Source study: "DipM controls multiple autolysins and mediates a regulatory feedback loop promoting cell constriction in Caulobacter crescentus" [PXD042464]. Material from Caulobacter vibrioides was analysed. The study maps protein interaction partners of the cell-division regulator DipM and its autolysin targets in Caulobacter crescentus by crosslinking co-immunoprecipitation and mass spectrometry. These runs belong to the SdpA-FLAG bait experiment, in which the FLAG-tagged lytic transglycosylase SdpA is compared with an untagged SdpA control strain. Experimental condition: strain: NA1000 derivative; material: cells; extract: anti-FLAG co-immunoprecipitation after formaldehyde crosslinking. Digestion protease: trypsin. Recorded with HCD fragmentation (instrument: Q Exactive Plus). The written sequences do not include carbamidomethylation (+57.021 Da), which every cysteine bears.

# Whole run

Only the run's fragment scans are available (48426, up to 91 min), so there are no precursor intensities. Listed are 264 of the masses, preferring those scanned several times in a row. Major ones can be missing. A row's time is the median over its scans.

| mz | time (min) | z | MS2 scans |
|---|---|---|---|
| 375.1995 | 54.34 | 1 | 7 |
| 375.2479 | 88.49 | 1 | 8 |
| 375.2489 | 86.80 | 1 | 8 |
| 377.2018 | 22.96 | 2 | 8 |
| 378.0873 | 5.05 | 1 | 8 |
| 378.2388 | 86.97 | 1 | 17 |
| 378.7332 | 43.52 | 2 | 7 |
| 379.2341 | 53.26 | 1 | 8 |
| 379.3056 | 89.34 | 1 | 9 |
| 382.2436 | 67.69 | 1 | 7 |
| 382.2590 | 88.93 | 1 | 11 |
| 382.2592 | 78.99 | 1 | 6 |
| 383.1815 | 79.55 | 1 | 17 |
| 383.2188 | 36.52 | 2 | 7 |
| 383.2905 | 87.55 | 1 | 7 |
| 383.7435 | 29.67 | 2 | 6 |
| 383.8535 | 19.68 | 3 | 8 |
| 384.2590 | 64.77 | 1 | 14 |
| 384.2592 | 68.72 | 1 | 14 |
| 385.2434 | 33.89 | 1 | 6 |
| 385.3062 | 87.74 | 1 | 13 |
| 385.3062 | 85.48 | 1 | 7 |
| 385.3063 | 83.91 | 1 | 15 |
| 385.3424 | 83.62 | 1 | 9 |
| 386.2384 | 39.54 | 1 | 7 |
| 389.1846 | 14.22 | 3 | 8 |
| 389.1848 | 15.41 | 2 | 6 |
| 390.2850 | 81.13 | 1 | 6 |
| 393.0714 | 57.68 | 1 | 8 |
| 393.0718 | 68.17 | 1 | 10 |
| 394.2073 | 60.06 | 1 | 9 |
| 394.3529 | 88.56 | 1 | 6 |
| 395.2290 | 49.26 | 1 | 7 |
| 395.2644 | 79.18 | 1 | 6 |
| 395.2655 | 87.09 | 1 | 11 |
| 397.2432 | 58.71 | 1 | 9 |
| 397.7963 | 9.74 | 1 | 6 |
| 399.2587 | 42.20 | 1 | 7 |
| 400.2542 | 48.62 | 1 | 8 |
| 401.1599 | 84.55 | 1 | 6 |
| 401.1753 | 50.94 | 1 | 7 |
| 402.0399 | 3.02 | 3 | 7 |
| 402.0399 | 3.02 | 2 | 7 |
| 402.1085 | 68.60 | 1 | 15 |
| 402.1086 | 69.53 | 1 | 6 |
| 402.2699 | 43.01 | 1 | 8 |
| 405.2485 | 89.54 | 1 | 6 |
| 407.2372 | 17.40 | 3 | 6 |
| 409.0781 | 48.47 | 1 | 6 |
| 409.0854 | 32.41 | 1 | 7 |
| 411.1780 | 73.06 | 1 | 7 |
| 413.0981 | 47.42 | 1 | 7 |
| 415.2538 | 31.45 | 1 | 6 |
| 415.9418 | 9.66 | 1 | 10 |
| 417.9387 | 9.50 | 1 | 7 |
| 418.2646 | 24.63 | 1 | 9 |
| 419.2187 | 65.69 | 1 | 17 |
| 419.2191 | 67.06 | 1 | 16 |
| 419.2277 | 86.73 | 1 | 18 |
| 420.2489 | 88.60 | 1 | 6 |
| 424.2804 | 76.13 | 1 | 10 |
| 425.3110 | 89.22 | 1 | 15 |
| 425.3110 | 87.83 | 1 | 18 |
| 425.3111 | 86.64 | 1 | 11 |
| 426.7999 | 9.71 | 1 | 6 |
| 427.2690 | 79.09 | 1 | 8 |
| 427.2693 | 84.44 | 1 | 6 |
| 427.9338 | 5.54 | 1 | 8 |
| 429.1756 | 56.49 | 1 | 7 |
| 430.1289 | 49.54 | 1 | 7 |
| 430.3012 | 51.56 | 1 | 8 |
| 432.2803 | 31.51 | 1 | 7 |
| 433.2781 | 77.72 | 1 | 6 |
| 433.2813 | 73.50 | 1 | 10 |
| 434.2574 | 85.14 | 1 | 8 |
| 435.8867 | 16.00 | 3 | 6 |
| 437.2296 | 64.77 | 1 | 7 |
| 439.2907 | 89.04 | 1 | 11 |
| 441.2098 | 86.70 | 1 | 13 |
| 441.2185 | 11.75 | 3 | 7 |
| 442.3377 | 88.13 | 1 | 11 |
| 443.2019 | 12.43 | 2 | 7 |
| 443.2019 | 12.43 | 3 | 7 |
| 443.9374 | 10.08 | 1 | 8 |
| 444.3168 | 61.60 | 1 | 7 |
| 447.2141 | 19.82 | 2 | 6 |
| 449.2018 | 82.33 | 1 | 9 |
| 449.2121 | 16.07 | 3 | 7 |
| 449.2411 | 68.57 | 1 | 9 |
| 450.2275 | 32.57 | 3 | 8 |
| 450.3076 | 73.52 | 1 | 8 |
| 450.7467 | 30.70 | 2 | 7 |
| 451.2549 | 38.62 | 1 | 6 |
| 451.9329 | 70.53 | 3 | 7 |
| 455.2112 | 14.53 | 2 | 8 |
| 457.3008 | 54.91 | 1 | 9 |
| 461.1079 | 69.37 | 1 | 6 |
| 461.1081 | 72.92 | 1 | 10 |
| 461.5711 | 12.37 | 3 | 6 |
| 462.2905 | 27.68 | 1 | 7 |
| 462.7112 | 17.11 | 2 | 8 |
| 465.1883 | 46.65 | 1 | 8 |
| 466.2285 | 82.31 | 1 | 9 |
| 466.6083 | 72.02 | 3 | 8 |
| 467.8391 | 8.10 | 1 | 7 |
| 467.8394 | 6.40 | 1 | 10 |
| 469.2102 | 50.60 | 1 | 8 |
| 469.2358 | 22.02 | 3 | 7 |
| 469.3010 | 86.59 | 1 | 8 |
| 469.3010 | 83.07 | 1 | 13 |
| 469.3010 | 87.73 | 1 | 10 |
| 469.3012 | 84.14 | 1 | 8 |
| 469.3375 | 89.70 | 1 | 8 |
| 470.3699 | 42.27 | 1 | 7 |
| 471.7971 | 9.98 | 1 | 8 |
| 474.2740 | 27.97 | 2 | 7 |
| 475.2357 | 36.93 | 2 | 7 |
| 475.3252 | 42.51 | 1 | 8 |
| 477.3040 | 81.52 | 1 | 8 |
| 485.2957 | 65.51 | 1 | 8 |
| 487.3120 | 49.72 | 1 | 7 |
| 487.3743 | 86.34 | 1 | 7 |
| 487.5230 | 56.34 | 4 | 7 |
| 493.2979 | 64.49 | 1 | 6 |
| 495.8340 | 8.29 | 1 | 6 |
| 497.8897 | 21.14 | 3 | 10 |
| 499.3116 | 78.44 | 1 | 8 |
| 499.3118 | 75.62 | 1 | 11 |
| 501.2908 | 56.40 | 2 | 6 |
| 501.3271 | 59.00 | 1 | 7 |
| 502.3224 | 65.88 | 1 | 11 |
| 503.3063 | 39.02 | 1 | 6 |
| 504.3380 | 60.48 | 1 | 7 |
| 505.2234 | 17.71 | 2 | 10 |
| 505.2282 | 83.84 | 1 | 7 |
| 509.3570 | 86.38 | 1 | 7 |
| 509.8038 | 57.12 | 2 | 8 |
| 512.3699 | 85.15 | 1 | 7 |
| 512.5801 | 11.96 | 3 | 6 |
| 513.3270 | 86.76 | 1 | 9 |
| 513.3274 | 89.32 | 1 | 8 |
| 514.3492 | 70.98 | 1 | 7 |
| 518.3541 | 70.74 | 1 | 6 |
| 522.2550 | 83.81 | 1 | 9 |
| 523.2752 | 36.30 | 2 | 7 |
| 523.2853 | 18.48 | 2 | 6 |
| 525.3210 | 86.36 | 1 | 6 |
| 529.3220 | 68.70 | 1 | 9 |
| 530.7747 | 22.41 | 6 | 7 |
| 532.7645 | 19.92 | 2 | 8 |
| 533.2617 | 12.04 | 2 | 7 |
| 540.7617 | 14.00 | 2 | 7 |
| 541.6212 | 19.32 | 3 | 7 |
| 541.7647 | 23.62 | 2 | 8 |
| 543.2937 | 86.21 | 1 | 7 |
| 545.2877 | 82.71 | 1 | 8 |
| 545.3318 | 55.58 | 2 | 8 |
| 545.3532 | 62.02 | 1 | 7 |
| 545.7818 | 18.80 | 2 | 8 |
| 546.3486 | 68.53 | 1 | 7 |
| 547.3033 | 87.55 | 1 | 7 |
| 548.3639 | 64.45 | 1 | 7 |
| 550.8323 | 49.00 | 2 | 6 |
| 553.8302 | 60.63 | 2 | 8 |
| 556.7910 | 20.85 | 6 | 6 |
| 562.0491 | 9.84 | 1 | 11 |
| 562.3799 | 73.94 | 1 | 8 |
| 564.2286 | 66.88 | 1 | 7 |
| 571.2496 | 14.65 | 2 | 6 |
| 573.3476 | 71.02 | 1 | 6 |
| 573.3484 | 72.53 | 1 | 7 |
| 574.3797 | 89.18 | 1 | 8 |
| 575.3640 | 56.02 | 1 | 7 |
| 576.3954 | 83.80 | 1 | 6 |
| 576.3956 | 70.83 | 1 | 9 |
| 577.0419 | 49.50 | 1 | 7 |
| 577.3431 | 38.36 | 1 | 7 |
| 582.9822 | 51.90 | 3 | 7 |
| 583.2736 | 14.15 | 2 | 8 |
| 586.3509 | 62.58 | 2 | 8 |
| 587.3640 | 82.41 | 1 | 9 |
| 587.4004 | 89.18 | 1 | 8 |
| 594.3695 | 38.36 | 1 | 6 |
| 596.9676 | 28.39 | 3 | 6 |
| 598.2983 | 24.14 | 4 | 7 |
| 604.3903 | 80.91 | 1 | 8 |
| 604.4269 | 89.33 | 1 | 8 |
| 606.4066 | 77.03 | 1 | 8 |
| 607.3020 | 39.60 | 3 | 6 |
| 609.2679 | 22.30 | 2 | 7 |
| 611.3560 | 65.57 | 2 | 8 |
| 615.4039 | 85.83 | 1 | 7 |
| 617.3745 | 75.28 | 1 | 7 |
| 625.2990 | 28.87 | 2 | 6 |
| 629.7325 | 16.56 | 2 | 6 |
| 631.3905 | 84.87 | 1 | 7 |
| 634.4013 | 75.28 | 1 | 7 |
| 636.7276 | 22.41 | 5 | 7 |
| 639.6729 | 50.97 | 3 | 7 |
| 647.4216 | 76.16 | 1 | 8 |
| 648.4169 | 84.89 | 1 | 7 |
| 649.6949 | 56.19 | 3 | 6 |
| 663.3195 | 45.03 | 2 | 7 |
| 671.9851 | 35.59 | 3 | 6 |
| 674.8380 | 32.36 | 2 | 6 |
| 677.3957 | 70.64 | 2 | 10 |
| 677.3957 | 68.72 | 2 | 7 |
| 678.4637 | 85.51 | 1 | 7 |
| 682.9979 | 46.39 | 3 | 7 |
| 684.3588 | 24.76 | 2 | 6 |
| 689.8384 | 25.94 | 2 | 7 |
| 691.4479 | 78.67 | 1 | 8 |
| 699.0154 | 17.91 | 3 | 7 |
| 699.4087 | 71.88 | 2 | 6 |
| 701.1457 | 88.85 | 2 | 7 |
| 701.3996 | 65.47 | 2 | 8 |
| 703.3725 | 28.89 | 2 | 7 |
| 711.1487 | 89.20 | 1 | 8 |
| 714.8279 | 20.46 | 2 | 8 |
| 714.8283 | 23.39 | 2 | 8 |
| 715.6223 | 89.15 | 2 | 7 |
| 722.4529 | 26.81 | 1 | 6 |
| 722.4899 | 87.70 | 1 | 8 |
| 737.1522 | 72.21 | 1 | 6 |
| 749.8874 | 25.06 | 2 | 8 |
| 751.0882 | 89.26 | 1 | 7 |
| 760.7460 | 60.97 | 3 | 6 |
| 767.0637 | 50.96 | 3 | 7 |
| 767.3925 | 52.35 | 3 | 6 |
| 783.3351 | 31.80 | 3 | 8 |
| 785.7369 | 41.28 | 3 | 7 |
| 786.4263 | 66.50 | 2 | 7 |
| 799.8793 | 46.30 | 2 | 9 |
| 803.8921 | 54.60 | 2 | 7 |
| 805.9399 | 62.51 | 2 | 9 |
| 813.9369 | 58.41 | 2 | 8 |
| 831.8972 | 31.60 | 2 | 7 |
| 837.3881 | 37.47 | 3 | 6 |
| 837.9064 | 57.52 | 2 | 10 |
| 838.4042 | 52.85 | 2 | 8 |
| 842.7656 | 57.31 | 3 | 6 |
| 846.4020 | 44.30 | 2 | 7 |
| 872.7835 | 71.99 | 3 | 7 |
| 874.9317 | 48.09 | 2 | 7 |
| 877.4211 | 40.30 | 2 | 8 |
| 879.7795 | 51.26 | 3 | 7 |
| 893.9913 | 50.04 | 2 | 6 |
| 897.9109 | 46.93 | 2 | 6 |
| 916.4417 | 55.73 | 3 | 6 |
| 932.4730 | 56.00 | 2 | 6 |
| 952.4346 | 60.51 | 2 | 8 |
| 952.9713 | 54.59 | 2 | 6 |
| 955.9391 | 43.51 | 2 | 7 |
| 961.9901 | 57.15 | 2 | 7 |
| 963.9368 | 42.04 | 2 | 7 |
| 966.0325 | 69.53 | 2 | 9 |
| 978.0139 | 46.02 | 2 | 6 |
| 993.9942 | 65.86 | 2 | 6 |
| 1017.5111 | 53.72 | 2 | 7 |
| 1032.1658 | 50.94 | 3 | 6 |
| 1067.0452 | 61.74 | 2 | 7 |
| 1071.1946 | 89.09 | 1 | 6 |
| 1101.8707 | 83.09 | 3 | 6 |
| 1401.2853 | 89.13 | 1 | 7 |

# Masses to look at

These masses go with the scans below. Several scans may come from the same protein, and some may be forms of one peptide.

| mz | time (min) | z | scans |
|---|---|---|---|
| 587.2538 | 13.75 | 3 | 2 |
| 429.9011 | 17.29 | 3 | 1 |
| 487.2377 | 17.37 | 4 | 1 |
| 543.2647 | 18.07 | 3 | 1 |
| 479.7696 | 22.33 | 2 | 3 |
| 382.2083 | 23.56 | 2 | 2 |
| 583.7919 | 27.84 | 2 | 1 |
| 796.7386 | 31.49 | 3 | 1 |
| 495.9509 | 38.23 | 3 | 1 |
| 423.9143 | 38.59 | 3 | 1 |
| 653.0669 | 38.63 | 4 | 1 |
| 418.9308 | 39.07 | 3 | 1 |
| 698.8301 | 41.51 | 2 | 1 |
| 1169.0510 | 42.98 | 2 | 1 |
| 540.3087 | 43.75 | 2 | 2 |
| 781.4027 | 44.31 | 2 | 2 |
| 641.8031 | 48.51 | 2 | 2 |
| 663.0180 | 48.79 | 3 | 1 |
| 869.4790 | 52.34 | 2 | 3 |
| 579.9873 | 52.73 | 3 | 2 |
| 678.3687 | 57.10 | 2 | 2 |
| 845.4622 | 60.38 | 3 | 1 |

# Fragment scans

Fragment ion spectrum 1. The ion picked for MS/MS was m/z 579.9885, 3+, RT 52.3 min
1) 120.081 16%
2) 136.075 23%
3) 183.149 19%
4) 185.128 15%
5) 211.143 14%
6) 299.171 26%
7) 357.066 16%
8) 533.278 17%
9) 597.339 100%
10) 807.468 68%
Assignments: {"597.34": "y5+", "299.17": "y5++", "807.47": "y7+", "185.13": "b2+", "533.28": "b6+", "183.15": "int(LP-CO)", "211.14": "int(LP)", "136.08": "Y immonium"}
Sequences that fit:
- IAGYGALPSTPLPEVPR [fairly high, 90%]

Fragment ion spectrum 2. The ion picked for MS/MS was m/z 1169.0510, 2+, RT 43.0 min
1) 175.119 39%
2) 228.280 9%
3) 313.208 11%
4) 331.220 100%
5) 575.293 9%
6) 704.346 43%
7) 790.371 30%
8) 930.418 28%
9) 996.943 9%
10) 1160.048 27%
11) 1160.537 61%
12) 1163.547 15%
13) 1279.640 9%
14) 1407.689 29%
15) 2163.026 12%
Assignments: {"175.12": "y1+", "331.22": "y2+", "575.29": "y4+", "1279.64": "y10+", "1407.69": "y11+", "704.35": "y11++", "790.37": "y13++", "930.42": "b10+", "313.21": "y2-H2O+", "1163.55": "y9-NH3+", "1160.05": "precursor-H2O++", "1160.54": "precursor-NH3++"}
Sequences that fit:
- SGLSGLNEGDQVAYELEEDRR [fairly high, 90%]

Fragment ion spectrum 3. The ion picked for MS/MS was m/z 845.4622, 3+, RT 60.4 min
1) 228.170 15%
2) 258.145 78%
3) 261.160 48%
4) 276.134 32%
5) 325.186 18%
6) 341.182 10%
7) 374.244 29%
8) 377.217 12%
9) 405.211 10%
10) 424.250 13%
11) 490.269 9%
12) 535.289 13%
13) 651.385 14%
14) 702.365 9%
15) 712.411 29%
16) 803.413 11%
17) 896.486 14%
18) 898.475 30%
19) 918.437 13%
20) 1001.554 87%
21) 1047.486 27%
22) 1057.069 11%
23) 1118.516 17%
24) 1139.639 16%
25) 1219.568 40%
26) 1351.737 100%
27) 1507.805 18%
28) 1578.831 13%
Assignments: {"712.41": "y6+", "898.48": "y8+", "1139.64": "y10+", "1351.74": "y12+", "1507.81": "y14+", "1578.83": "y15+", "896.49": "y17++", "1001.55": "y19++", "258.15": "b3+", "405.21": "b4+", "1057.07": "y20-NH3++", "377.22": "a4+", "261.16": "int(LF)", "276.13": "int(FQ)", "325.19": "int(PLN)", "341.18": "int(PDK)"}
Sequences that fit:
- SGLFQPLNVAGVPDKLADVNVQPR [fairly high, 90%]

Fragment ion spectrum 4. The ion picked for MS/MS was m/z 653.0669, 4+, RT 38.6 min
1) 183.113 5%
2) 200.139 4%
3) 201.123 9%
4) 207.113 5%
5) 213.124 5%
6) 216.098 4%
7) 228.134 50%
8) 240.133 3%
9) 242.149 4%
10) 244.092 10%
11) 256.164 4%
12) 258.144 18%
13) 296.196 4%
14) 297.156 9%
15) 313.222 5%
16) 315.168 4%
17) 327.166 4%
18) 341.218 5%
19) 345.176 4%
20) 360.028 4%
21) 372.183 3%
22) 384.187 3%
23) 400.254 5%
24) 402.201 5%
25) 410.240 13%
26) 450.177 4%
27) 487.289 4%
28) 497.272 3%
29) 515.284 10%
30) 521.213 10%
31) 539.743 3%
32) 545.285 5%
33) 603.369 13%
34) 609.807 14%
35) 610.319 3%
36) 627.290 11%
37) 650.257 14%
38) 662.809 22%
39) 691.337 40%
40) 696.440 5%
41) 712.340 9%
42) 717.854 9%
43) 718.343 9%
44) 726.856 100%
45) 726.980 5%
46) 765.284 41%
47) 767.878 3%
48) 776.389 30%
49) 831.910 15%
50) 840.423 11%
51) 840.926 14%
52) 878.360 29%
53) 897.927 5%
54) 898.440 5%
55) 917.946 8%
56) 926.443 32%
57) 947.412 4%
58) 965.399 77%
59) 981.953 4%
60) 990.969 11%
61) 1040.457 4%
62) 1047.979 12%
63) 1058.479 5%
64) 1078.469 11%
Against scan 2, this peptide measures about 272.15 Da heavier. Moved by the same mass, divided by the ion's charge: that scan's y2+ to 603.37 (y5+ here), y11++ to 840.42 (y14++ here), y13++ to 926.44 (y16++ here).
Assignments: {"603.37": "y5+", "240.13": "y6+++", "545.29": "y9++", "609.81": "y10++", "691.34": "y11++", "726.86": "y12++", "776.39": "y13++", "840.42": "y14++", "897.93": "y15++", "926.44": "y16++", "990.97": "y17++", "1047.98": "y18++", "258.14": "b3+", "345.18": "b4+", "402.20": "b5+", "515.28": "b6+", "1058.48": "b11+", "717.85": "y12-H2O++", "718.34": "y12-NH3++", "767.88": "y13-NH3++", "831.91": "y14-NH3++", "917.95": "y16-NH3++", "981.95": "y17-H2O++", "327.17": "b4-H2O+", "384.19": "b5-H2O+", "497.27": "b6-H2O+", "1040.46": "b11-H2O+", "487.29": "a6+", "183.11": "int(LS-H2O)", "201.12": "int(LS)", "216.10": "int(NE-CO)", "244.09": "int(NE)", "315.17": "int(GLSG)", "840.93": "y14++ M+1"}
Sequences that fit:
- SGLSGLNEGDQVAYELEEDRRSGK [high, 99%]
Looks chimeric with: GGLLSLDEACDR (2+), giving b3+ 228.13, b4+ 341.22, y3+ 450.18, y4+ 521.21, y5+ 650.26, y6+ 765.28, y7+ 878.36, y8+ 965.40

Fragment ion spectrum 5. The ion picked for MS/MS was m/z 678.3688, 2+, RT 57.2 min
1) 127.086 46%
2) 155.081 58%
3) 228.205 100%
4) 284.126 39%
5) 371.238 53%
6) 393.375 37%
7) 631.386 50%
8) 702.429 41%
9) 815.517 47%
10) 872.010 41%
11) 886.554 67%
Assignments: {"371.24": "y3+", "631.39": "y5+", "702.43": "y6+", "815.52": "y7+", "886.55": "y8+", "155.08": "b2+", "284.13": "b3+", "127.09": "a2+"}
Sequences that fit:
- GPEGEALAFLPVR [high, 99%]

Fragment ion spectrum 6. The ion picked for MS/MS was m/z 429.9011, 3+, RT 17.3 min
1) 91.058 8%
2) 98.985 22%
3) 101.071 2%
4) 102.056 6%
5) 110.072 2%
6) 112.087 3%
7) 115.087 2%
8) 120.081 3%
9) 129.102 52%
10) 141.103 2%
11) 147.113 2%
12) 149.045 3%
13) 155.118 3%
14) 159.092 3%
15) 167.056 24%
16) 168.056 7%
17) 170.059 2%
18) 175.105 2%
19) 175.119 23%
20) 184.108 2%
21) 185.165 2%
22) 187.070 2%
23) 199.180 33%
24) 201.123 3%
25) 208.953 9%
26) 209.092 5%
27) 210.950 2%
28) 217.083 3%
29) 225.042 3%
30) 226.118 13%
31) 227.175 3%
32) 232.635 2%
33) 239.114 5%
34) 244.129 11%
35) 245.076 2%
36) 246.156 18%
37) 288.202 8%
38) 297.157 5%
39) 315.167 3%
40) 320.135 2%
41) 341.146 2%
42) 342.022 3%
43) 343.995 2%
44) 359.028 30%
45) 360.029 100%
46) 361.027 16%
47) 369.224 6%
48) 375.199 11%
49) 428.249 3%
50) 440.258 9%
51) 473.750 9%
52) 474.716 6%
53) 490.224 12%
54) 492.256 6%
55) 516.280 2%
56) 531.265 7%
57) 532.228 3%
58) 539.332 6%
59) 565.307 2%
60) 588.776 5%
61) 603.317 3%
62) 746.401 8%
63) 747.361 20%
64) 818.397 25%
Assignments: {"175.12": "y1+", "246.16": "y2+", "375.20": "y3+", "490.22": "y4+", "747.36": "y7+", "818.40": "y8+", "473.75": "y9++", "531.27": "y10++", "227.18": "b2+", "199.18": "a2+", "315.17": "int(DKA)", "428.25": "int(IDKA)", "102.06": "E immonium", "112.09": "R-NH3 immonium"}
Sequences that fit:
- LIDKAGSLDEAR [high, 99%]

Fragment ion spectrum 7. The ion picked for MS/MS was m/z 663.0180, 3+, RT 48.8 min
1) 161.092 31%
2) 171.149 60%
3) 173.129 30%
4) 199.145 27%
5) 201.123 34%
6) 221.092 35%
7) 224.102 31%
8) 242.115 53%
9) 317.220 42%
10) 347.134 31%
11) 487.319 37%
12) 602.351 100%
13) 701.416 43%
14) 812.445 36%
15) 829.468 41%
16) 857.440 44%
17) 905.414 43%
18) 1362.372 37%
Assignments: {"317.22": "y3+", "487.32": "y5+", "602.35": "y6+", "701.42": "y7+", "829.47": "y8+", "201.12": "y2-NH3+", "812.45": "y8-NH3+", "242.12": "b3-H2O+", "171.15": "int(VV-CO)", "199.15": "int(VV)"}
Sequences that fit:
- ASTVVANLSDAEQVDGLVAK [fairly high, 90%]

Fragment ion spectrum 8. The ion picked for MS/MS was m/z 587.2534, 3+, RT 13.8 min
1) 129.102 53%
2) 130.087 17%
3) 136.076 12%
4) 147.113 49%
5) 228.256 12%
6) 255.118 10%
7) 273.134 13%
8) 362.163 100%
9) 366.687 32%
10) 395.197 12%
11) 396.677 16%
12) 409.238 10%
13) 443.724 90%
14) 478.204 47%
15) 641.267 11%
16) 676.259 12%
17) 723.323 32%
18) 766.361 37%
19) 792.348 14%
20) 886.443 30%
Assignments: none made
Sequences that fit: none found

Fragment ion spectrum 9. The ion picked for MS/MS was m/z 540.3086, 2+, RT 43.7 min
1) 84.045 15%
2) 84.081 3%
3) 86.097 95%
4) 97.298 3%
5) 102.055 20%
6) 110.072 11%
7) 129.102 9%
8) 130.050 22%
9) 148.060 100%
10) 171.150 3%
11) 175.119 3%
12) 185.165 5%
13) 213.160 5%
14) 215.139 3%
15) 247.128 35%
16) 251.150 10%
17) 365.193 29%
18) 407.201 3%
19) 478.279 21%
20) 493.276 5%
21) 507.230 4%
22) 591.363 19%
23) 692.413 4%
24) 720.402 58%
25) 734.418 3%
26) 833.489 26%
Assignments: {"148.06": "y1+", "247.13": "y2+", "365.19": "b3+", "478.28": "b4+", "591.36": "b5+", "720.40": "b6+", "833.49": "b7+", "130.05": "y1-H2O+", "692.41": "a6+", "185.17": "int(IV-CO)", "213.16": "int(IV)", "251.15": "int(HL)", "493.28": "int(HLLE)", "84.05": "E-H2O immonium", "86.10": "L/I immonium", "102.06": "E immonium", "110.07": "H immonium"}
Sequences that fit:
- VQHLLEIVE [high, 99%]

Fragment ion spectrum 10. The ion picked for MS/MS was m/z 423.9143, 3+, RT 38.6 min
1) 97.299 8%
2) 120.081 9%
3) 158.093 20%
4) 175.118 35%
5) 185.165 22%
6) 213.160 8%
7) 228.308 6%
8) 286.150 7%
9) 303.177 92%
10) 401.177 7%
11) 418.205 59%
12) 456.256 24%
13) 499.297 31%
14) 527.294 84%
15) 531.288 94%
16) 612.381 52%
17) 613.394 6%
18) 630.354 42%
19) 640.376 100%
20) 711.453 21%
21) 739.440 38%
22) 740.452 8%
Assignments: {"175.12": "y1+", "303.18": "y3+", "418.21": "y4+", "531.29": "y5+", "630.35": "y6+", "456.26": "b4+", "527.29": "b5+", "640.38": "b6+", "739.44": "b7+", "158.09": "y1-NH3+", "286.15": "y3-NH3+", "401.18": "y4-NH3+", "499.30": "a5+", "612.38": "a6+", "711.45": "a7+", "185.17": "int(LV-CO)", "213.16": "int(LV)"}
Sequences that fit:
- RGELALVLDGAR [high, 99%]

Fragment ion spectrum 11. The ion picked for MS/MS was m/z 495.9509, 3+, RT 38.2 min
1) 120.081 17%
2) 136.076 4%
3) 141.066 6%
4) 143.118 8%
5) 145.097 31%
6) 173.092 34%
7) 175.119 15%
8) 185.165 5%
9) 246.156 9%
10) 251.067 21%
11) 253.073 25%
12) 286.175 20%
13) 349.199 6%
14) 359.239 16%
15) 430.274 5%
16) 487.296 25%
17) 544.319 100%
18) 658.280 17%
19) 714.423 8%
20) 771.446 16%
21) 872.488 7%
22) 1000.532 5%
Assignments: {"175.12": "y1+", "246.16": "y2+", "359.24": "y3+", "430.27": "y4+", "487.30": "y5+", "544.32": "y6+", "714.42": "y8+", "771.45": "y9+", "872.49": "y10+", "173.09": "b2+", "286.18": "b3+", "349.20": "y8-NH3++", "145.10": "a2+"}
Sequences that fit:
- TALVTGATGGIGGAIAR [high, 99%]

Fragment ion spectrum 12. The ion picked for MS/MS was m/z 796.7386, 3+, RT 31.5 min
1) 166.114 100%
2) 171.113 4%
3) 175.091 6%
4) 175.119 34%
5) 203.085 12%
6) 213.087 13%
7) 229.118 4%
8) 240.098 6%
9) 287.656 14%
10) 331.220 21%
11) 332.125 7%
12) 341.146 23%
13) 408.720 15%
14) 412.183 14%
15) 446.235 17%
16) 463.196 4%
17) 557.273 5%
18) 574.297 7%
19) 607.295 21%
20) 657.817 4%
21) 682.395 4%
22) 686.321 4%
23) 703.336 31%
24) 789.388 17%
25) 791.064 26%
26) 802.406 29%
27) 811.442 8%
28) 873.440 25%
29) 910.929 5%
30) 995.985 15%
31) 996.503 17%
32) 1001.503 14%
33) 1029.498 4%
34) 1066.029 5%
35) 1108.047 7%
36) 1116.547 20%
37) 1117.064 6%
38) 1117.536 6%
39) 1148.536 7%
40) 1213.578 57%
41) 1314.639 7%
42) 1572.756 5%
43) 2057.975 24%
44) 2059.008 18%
Assignments: {"175.12": "y1+", "331.22": "y2+", "166.11": "y2++", "574.30": "y4+", "287.66": "y4++", "703.34": "y5+", "408.72": "y6++", "789.39": "y13++", "910.93": "y15++", "995.99": "y17++", "682.40": "b7+", "811.44": "b8+", "1572.76": "b15+", "2057.98": "b19+", "1029.50": "b19++", "557.27": "y4-NH3+", "686.32": "y5-NH3+", "1148.54": "y9-NH3+", "791.06": "precursor-NH3+++", "171.11": "int(GL)"}
Sequences that fit:
- AGLRGLNEGQQVGYELEQDRR [high, 99%]
Looks chimeric with: AMEQQNGTTLTPDQAVEQGVDR (3+), giving b2+ 203.09, b3+ 332.13, y4+ 446.24, y7+ 802.41, y8+ 873.44, y9+ 1001.50, y11+ 1213.58

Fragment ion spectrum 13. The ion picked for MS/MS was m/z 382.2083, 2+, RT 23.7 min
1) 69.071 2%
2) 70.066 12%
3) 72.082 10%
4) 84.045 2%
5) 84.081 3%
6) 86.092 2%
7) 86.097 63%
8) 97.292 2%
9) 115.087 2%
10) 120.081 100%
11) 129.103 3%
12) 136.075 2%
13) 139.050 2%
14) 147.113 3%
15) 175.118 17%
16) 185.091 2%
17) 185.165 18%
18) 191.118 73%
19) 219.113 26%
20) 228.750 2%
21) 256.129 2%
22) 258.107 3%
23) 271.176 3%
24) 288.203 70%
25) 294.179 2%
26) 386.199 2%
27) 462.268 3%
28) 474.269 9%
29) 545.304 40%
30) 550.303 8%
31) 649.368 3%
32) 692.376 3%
Assignments: {"175.12": "y1+", "288.20": "y2+", "474.27": "y4+", "545.30": "y5+", "692.38": "y6+", "219.11": "b2+", "271.18": "y2-NH3+", "386.20": "y3-NH3+", "191.12": "a2+", "258.11": "int(AAD)", "86.10": "L/I immonium", "120.08": "F immonium"}
Sequences that fit:
- AFAADLR [high, 99%]

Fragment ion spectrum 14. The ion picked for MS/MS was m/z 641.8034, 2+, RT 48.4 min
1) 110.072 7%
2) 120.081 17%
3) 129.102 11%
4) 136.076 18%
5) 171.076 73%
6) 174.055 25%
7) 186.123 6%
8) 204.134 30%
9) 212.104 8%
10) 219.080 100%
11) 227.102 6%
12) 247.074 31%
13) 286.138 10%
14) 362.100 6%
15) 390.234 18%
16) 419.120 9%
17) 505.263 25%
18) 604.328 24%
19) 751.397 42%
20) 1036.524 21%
Assignments: {"204.13": "y2+", "390.23": "y4+", "505.26": "y5+", "604.33": "y6+", "751.40": "y7+", "1036.52": "y10+", "247.07": "b2+", "362.10": "b3+", "419.12": "b4+", "129.10": "y1-H2O+", "186.12": "y2-H2O+", "219.08": "a2+", "286.14": "int(DGL)", "120.08": "F immonium"}
Sequences that fit:
- DMDGLFVDSVGK [high, 99%]

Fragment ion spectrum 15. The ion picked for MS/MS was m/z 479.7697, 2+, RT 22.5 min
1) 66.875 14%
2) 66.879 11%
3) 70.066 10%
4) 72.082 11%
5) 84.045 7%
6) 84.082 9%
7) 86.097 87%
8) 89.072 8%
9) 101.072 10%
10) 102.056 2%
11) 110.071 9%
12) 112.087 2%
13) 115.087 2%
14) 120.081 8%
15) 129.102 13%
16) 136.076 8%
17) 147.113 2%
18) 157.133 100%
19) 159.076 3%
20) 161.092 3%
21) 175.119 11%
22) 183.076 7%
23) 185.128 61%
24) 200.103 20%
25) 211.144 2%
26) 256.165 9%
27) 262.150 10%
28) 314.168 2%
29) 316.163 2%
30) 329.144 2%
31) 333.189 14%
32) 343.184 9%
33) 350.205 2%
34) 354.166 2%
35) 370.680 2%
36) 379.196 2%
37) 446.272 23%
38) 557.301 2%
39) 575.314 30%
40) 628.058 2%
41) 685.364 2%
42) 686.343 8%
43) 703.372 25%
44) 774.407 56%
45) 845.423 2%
Assignments: {"175.12": "y1+", "262.15": "y2+", "333.19": "y3+", "446.27": "y4+", "575.31": "y5+", "703.37": "y6+", "774.41": "y7+", "185.13": "b2+", "256.17": "b3+", "316.16": "y3-NH3+", "557.30": "y5-H2O+", "685.36": "y6-H2O+", "686.34": "y6-NH3+", "343.18": "y6-H2O++", "379.20": "y7-NH3++", "157.13": "a2+", "159.08": "int(AS)", "200.10": "int(AQ)", "314.17": "int(ELA)", "329.14": "int(AQE)", "84.05": "E-H2O immonium", "86.10": "L/I immonium", "101.07": "Q immonium", "102.06": "E immonium", "112.09": "R-NH3 immonium"}
Sequences that fit:
- ALAQELASR [high, 99%]

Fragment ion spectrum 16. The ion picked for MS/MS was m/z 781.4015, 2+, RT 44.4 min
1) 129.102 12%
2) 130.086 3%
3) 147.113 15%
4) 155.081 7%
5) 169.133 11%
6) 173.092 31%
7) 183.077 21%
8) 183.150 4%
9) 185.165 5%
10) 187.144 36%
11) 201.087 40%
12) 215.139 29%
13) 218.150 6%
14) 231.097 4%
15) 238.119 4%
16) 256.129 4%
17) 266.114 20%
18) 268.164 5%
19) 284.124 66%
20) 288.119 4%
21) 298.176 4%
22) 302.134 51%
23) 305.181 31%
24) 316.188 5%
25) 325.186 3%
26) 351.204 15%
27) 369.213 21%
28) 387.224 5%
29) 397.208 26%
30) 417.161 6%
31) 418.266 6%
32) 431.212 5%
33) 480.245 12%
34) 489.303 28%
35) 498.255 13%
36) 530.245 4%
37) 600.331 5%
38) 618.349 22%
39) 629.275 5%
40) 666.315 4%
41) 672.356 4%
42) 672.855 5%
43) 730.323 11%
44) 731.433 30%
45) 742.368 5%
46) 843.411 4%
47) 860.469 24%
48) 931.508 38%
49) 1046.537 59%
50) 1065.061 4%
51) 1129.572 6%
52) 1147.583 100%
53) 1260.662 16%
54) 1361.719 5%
Assignments: {"147.11": "y1+", "218.15": "y2+", "305.18": "y3+", "418.27": "y4+", "489.30": "y5+", "618.35": "y6+", "731.43": "y7+", "860.47": "y8+", "931.51": "y9+", "1046.54": "y10+", "1147.58": "y11+", "1260.66": "y12+", "1361.72": "y13+", "201.09": "b2+", "302.13": "b3+", "129.10": "y1-H2O+", "130.09": "y1-NH3+", "600.33": "y6-H2O+", "1129.57": "y11-H2O+", "672.36": "y13-H2O++", "672.86": "y13-NH3++", "183.08": "b2-H2O+", "284.12": "b3-H2O+", "397.21": "b4-H2O+", "498.26": "b5-H2O+", "173.09": "a2+", "187.14": "int(TL-CO)", "215.14": "int(TL)", "288.12": "int(TDA)", "298.18": "int(TLT-H2O)", "316.19": "int(TLT)", "387.22": "int(ATLT)", "417.16": "int(TDAE)", "431.21": "int(TLTD)"}
Sequences that fit:
- EATLTDAEIEALSAK [high, 99%]

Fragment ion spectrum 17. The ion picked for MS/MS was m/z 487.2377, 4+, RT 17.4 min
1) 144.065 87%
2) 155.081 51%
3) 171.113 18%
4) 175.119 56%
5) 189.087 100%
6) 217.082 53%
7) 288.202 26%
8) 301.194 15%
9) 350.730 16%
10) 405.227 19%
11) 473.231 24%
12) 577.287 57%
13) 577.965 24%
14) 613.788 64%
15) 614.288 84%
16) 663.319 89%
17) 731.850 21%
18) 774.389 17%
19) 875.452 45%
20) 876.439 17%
Assignments: {"175.12": "y1+", "288.20": "y2+", "473.23": "y7++", "613.79": "y10++", "663.32": "y11++", "731.85": "y12++", "577.29": "y15+++", "217.08": "b2+", "189.09": "a2+", "155.08": "int(PG)", "171.11": "int(GI)", "405.23": "int(PGIH)", "614.29": "y10++ M+1"}
Sequences that fit:
- DTPGIHVSGHPCRDELR [fairly high, 90%]

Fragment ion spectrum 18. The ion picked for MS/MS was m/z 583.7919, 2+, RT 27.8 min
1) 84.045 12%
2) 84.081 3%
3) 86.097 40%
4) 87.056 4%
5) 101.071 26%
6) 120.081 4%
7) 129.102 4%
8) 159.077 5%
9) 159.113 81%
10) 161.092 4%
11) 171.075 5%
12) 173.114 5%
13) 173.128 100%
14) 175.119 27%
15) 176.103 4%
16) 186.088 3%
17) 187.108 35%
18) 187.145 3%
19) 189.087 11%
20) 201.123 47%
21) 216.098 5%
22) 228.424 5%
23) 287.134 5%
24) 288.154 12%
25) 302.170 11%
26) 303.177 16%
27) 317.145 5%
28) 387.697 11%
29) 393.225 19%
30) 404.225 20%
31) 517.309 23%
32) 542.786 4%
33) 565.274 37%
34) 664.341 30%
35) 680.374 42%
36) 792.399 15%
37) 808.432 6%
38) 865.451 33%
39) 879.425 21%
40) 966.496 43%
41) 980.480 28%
Assignments: {"175.12": "y1+", "393.23": "y3+", "565.27": "y5+", "664.34": "y6+", "792.40": "y7+", "879.43": "y8+", "980.48": "y9+", "187.11": "b2+", "288.15": "b3+", "387.70": "y7-H2O++", "159.11": "a2+", "317.15": "int(TSQ)", "84.05": "Q-NH3 immonium", "101.07": "Q immonium", "120.08": "F immonium"}
Sequences that fit:
- SVTSQVGDAFR [high, 99%]
Looks chimeric with: SLTGQYLTGAR (2+), giving b2+ 201.12, b3+ 302.17, y3+ 303.18, y4+ 404.23, y5+ 517.31, y6+ 680.37, y7+ 808.43, y8+ 865.45, y9+ 966.50

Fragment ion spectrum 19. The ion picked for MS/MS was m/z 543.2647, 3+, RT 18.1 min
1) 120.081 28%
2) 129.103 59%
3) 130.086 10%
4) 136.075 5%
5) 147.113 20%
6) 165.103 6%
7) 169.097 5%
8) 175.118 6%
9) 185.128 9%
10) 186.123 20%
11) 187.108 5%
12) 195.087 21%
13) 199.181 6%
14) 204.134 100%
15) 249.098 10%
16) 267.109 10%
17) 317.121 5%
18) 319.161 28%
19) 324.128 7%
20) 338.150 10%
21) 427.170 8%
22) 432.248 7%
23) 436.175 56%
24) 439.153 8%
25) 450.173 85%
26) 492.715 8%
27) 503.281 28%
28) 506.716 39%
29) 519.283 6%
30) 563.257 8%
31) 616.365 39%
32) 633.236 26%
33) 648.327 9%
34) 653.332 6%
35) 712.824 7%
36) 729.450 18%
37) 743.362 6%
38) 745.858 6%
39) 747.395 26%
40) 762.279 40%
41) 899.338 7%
Assignments: {"147.11": "y1+", "204.13": "y2+", "319.16": "y3+", "432.25": "y4+", "503.28": "y5+", "616.37": "y6+", "729.45": "y7+", "745.86": "y14++", "195.09": "b2+", "324.13": "b3+", "633.24": "b6+", "317.12": "b6++", "762.28": "b7+", "899.34": "b8+", "450.17": "b8++", "506.72": "b9++", "563.26": "b10++", "712.82": "b13++", "129.10": "y1-H2O+", "130.09": "y1-NH3+", "186.12": "y2-H2O+", "187.11": "y2-NH3+", "185.13": "int(IA)", "249.10": "int(EH-H2O)", "267.11": "int(EH)"}
Sequences that fit:
- HGEHGDEHLIALDGK [high, 99%]

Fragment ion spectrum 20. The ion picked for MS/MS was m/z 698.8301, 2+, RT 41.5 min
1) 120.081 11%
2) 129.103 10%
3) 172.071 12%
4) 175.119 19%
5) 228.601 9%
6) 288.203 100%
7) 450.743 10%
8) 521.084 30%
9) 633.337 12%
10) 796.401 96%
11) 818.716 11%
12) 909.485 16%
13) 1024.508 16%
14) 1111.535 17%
Assignments: {"175.12": "y1+", "288.20": "y2+", "633.34": "y5+", "796.40": "y6+", "909.49": "y7+", "1024.51": "y8+", "1111.54": "y9+", "172.07": "b2+"}
Sequences that fit:
- NGNSDIYVMDLR [high, 99%]

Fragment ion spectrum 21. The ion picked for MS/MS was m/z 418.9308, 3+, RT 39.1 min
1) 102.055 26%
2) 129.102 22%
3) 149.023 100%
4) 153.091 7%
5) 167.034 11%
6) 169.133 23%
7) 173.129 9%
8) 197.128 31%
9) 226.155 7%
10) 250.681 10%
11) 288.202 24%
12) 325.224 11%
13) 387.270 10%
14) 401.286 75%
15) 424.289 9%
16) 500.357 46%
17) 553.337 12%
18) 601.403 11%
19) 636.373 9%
Assignments: {"288.20": "y2+", "401.29": "y3+", "500.36": "y4+", "250.68": "y4++", "601.40": "y5+", "226.16": "b2+", "325.22": "b3+", "424.29": "b4+", "553.34": "b5+", "636.37": "b6-H2O+", "169.13": "int(PV-CO)", "197.13": "int(PV)", "102.06": "E immonium"}
Sequences that fit:
- KPVVETTVLRI [high, 99%]

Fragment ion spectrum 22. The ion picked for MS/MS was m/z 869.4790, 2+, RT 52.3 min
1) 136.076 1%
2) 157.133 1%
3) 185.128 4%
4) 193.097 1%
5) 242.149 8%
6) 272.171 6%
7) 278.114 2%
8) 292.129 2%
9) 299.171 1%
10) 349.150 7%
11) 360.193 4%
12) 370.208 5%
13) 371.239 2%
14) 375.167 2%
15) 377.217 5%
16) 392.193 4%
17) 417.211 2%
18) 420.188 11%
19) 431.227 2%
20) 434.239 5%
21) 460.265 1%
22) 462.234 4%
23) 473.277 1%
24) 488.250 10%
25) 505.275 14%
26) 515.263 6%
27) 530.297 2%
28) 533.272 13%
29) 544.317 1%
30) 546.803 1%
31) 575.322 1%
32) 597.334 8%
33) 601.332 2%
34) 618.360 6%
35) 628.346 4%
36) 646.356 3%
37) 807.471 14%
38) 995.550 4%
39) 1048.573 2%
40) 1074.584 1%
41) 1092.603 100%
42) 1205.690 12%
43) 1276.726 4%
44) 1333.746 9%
Same neutral mass as scan 1, in a different charge state and at about the same time. The peaks in common include that scan's b2+, b6+, y5+ and y7+.
Assignments: {"272.17": "y2+", "371.24": "y3+", "597.33": "y5+", "807.47": "y7+", "995.55": "y9+", "1092.60": "y10+", "546.80": "y10++", "1205.69": "y11+", "1276.73": "y12+", "1333.75": "y13+", "185.13": "b2+", "242.15": "b3+", "462.23": "b5+", "533.27": "b6+", "646.36": "b7+", "1074.58": "y10-H2O+", "515.26": "b6-H2O+", "628.35": "b7-H2O+", "157.13": "a2+", "434.24": "a5+", "505.28": "a6+", "618.36": "a7+", "278.11": "int(GYG)", "292.13": "int(AGY)", "349.15": "int(AGYG)", "136.08": "Y immonium"}
Sequences that fit:
- IAGYGALPSTPLPEVPR [high, 99%]

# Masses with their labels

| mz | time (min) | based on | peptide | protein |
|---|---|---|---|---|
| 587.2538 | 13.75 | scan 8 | unassigned | - |
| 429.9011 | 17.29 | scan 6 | LIDKAGSLDEAR | CC_0002 |
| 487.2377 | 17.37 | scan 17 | DTPGIHVSGHPCRDELR | Metal-dependent hydrolase (A0A0H3C8R5) |
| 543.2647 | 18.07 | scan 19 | HGEHGDEHLIALDGK | pheT |
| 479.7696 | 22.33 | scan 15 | ALAQELASR | 3-oxoacyl-[acyl-carrier-protein] reductase (A0A0H3C8Q3) |
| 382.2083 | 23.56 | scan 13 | AFAADLR | folD |
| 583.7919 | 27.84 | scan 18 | SVTSQVGDAFR | pth |
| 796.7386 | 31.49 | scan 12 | AGLRGLNEGQQVGYELEQDRR | cspC |
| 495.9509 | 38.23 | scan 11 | TALVTGATGGIGGAIAR | 3-oxoacyl-[acyl-carrier-protein] reductase (A0A0H3C8Q3) |
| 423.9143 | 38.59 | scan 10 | RGELALVLDGAR | rnd |
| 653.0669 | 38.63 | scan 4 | SGLSGLNEGDQVAYELEEDRRSGK | cspC |
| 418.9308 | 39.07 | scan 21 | KPVVETTVLRI | Metal-dependent hydrolase (A0A0H3C8R5) |
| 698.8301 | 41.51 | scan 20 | NGNSDIYVMDLR | tolB |
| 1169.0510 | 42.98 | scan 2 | SGLSGLNEGDQVAYELEEDRR | cspC |
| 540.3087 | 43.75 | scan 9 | VQHLLEIVE | rpmD |
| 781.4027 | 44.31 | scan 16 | EATLTDAEIEALSAK | pheT |
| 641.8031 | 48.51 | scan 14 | DMDGLFVDSVGK | Lipopolysaccharide export system ATP-binding protein LptB (A0A0H3CCX7) |
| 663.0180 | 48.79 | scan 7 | ASTVVANLSDAEQVDGLVAK | 3-oxoacyl-[acyl-carrier-protein] reductase (A0A0H3C8Q3) |
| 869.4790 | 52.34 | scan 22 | IAGYGALPSTPLPEVPR | pheT |
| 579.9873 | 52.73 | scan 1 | IAGYGALPSTPLPEVPR | pheT |
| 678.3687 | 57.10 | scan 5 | GPEGEALAFLPVR | hfsK |
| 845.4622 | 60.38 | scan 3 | SGLFQPLNVAGVPDKLADVNVQPR | tolB |

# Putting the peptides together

- Scans 1, 16, 19 and 22: 3 peptides of Phenylalanine--tRNA ligase beta subunit (pheT, Q9A9E5). These scans cover residues 281-295, 469-485 and 771-785 of its 799 residues.
- Scans 2, 4 and 12: 3 peptides of Cold shock protein (cspC, D9HP82). These scans cover residues 37-60 and 144-164 of its 176 residues.
- Scans 3 and 20: 2 peptides of Tol-Pal system protein TolB (tolB, Q9A3H4). These scans cover residues 66-89 and 266-277 of its 432 residues.
- Scans 7, 11 and 15: 3 peptides of 3-oxoacyl-[acyl-carrier-protein] reductase (CCNA_01747, A0A0H3C8Q3). These scans cover residues 8-24, 54-73 and 166-174 of its 246 residues.
- Scans 17 and 21: 2 peptides of Metal-dependent hydrolase (CCNA_02012, A0A0H3C8R5). These scans cover residues 364-380 and 549-559 of its 559 residues.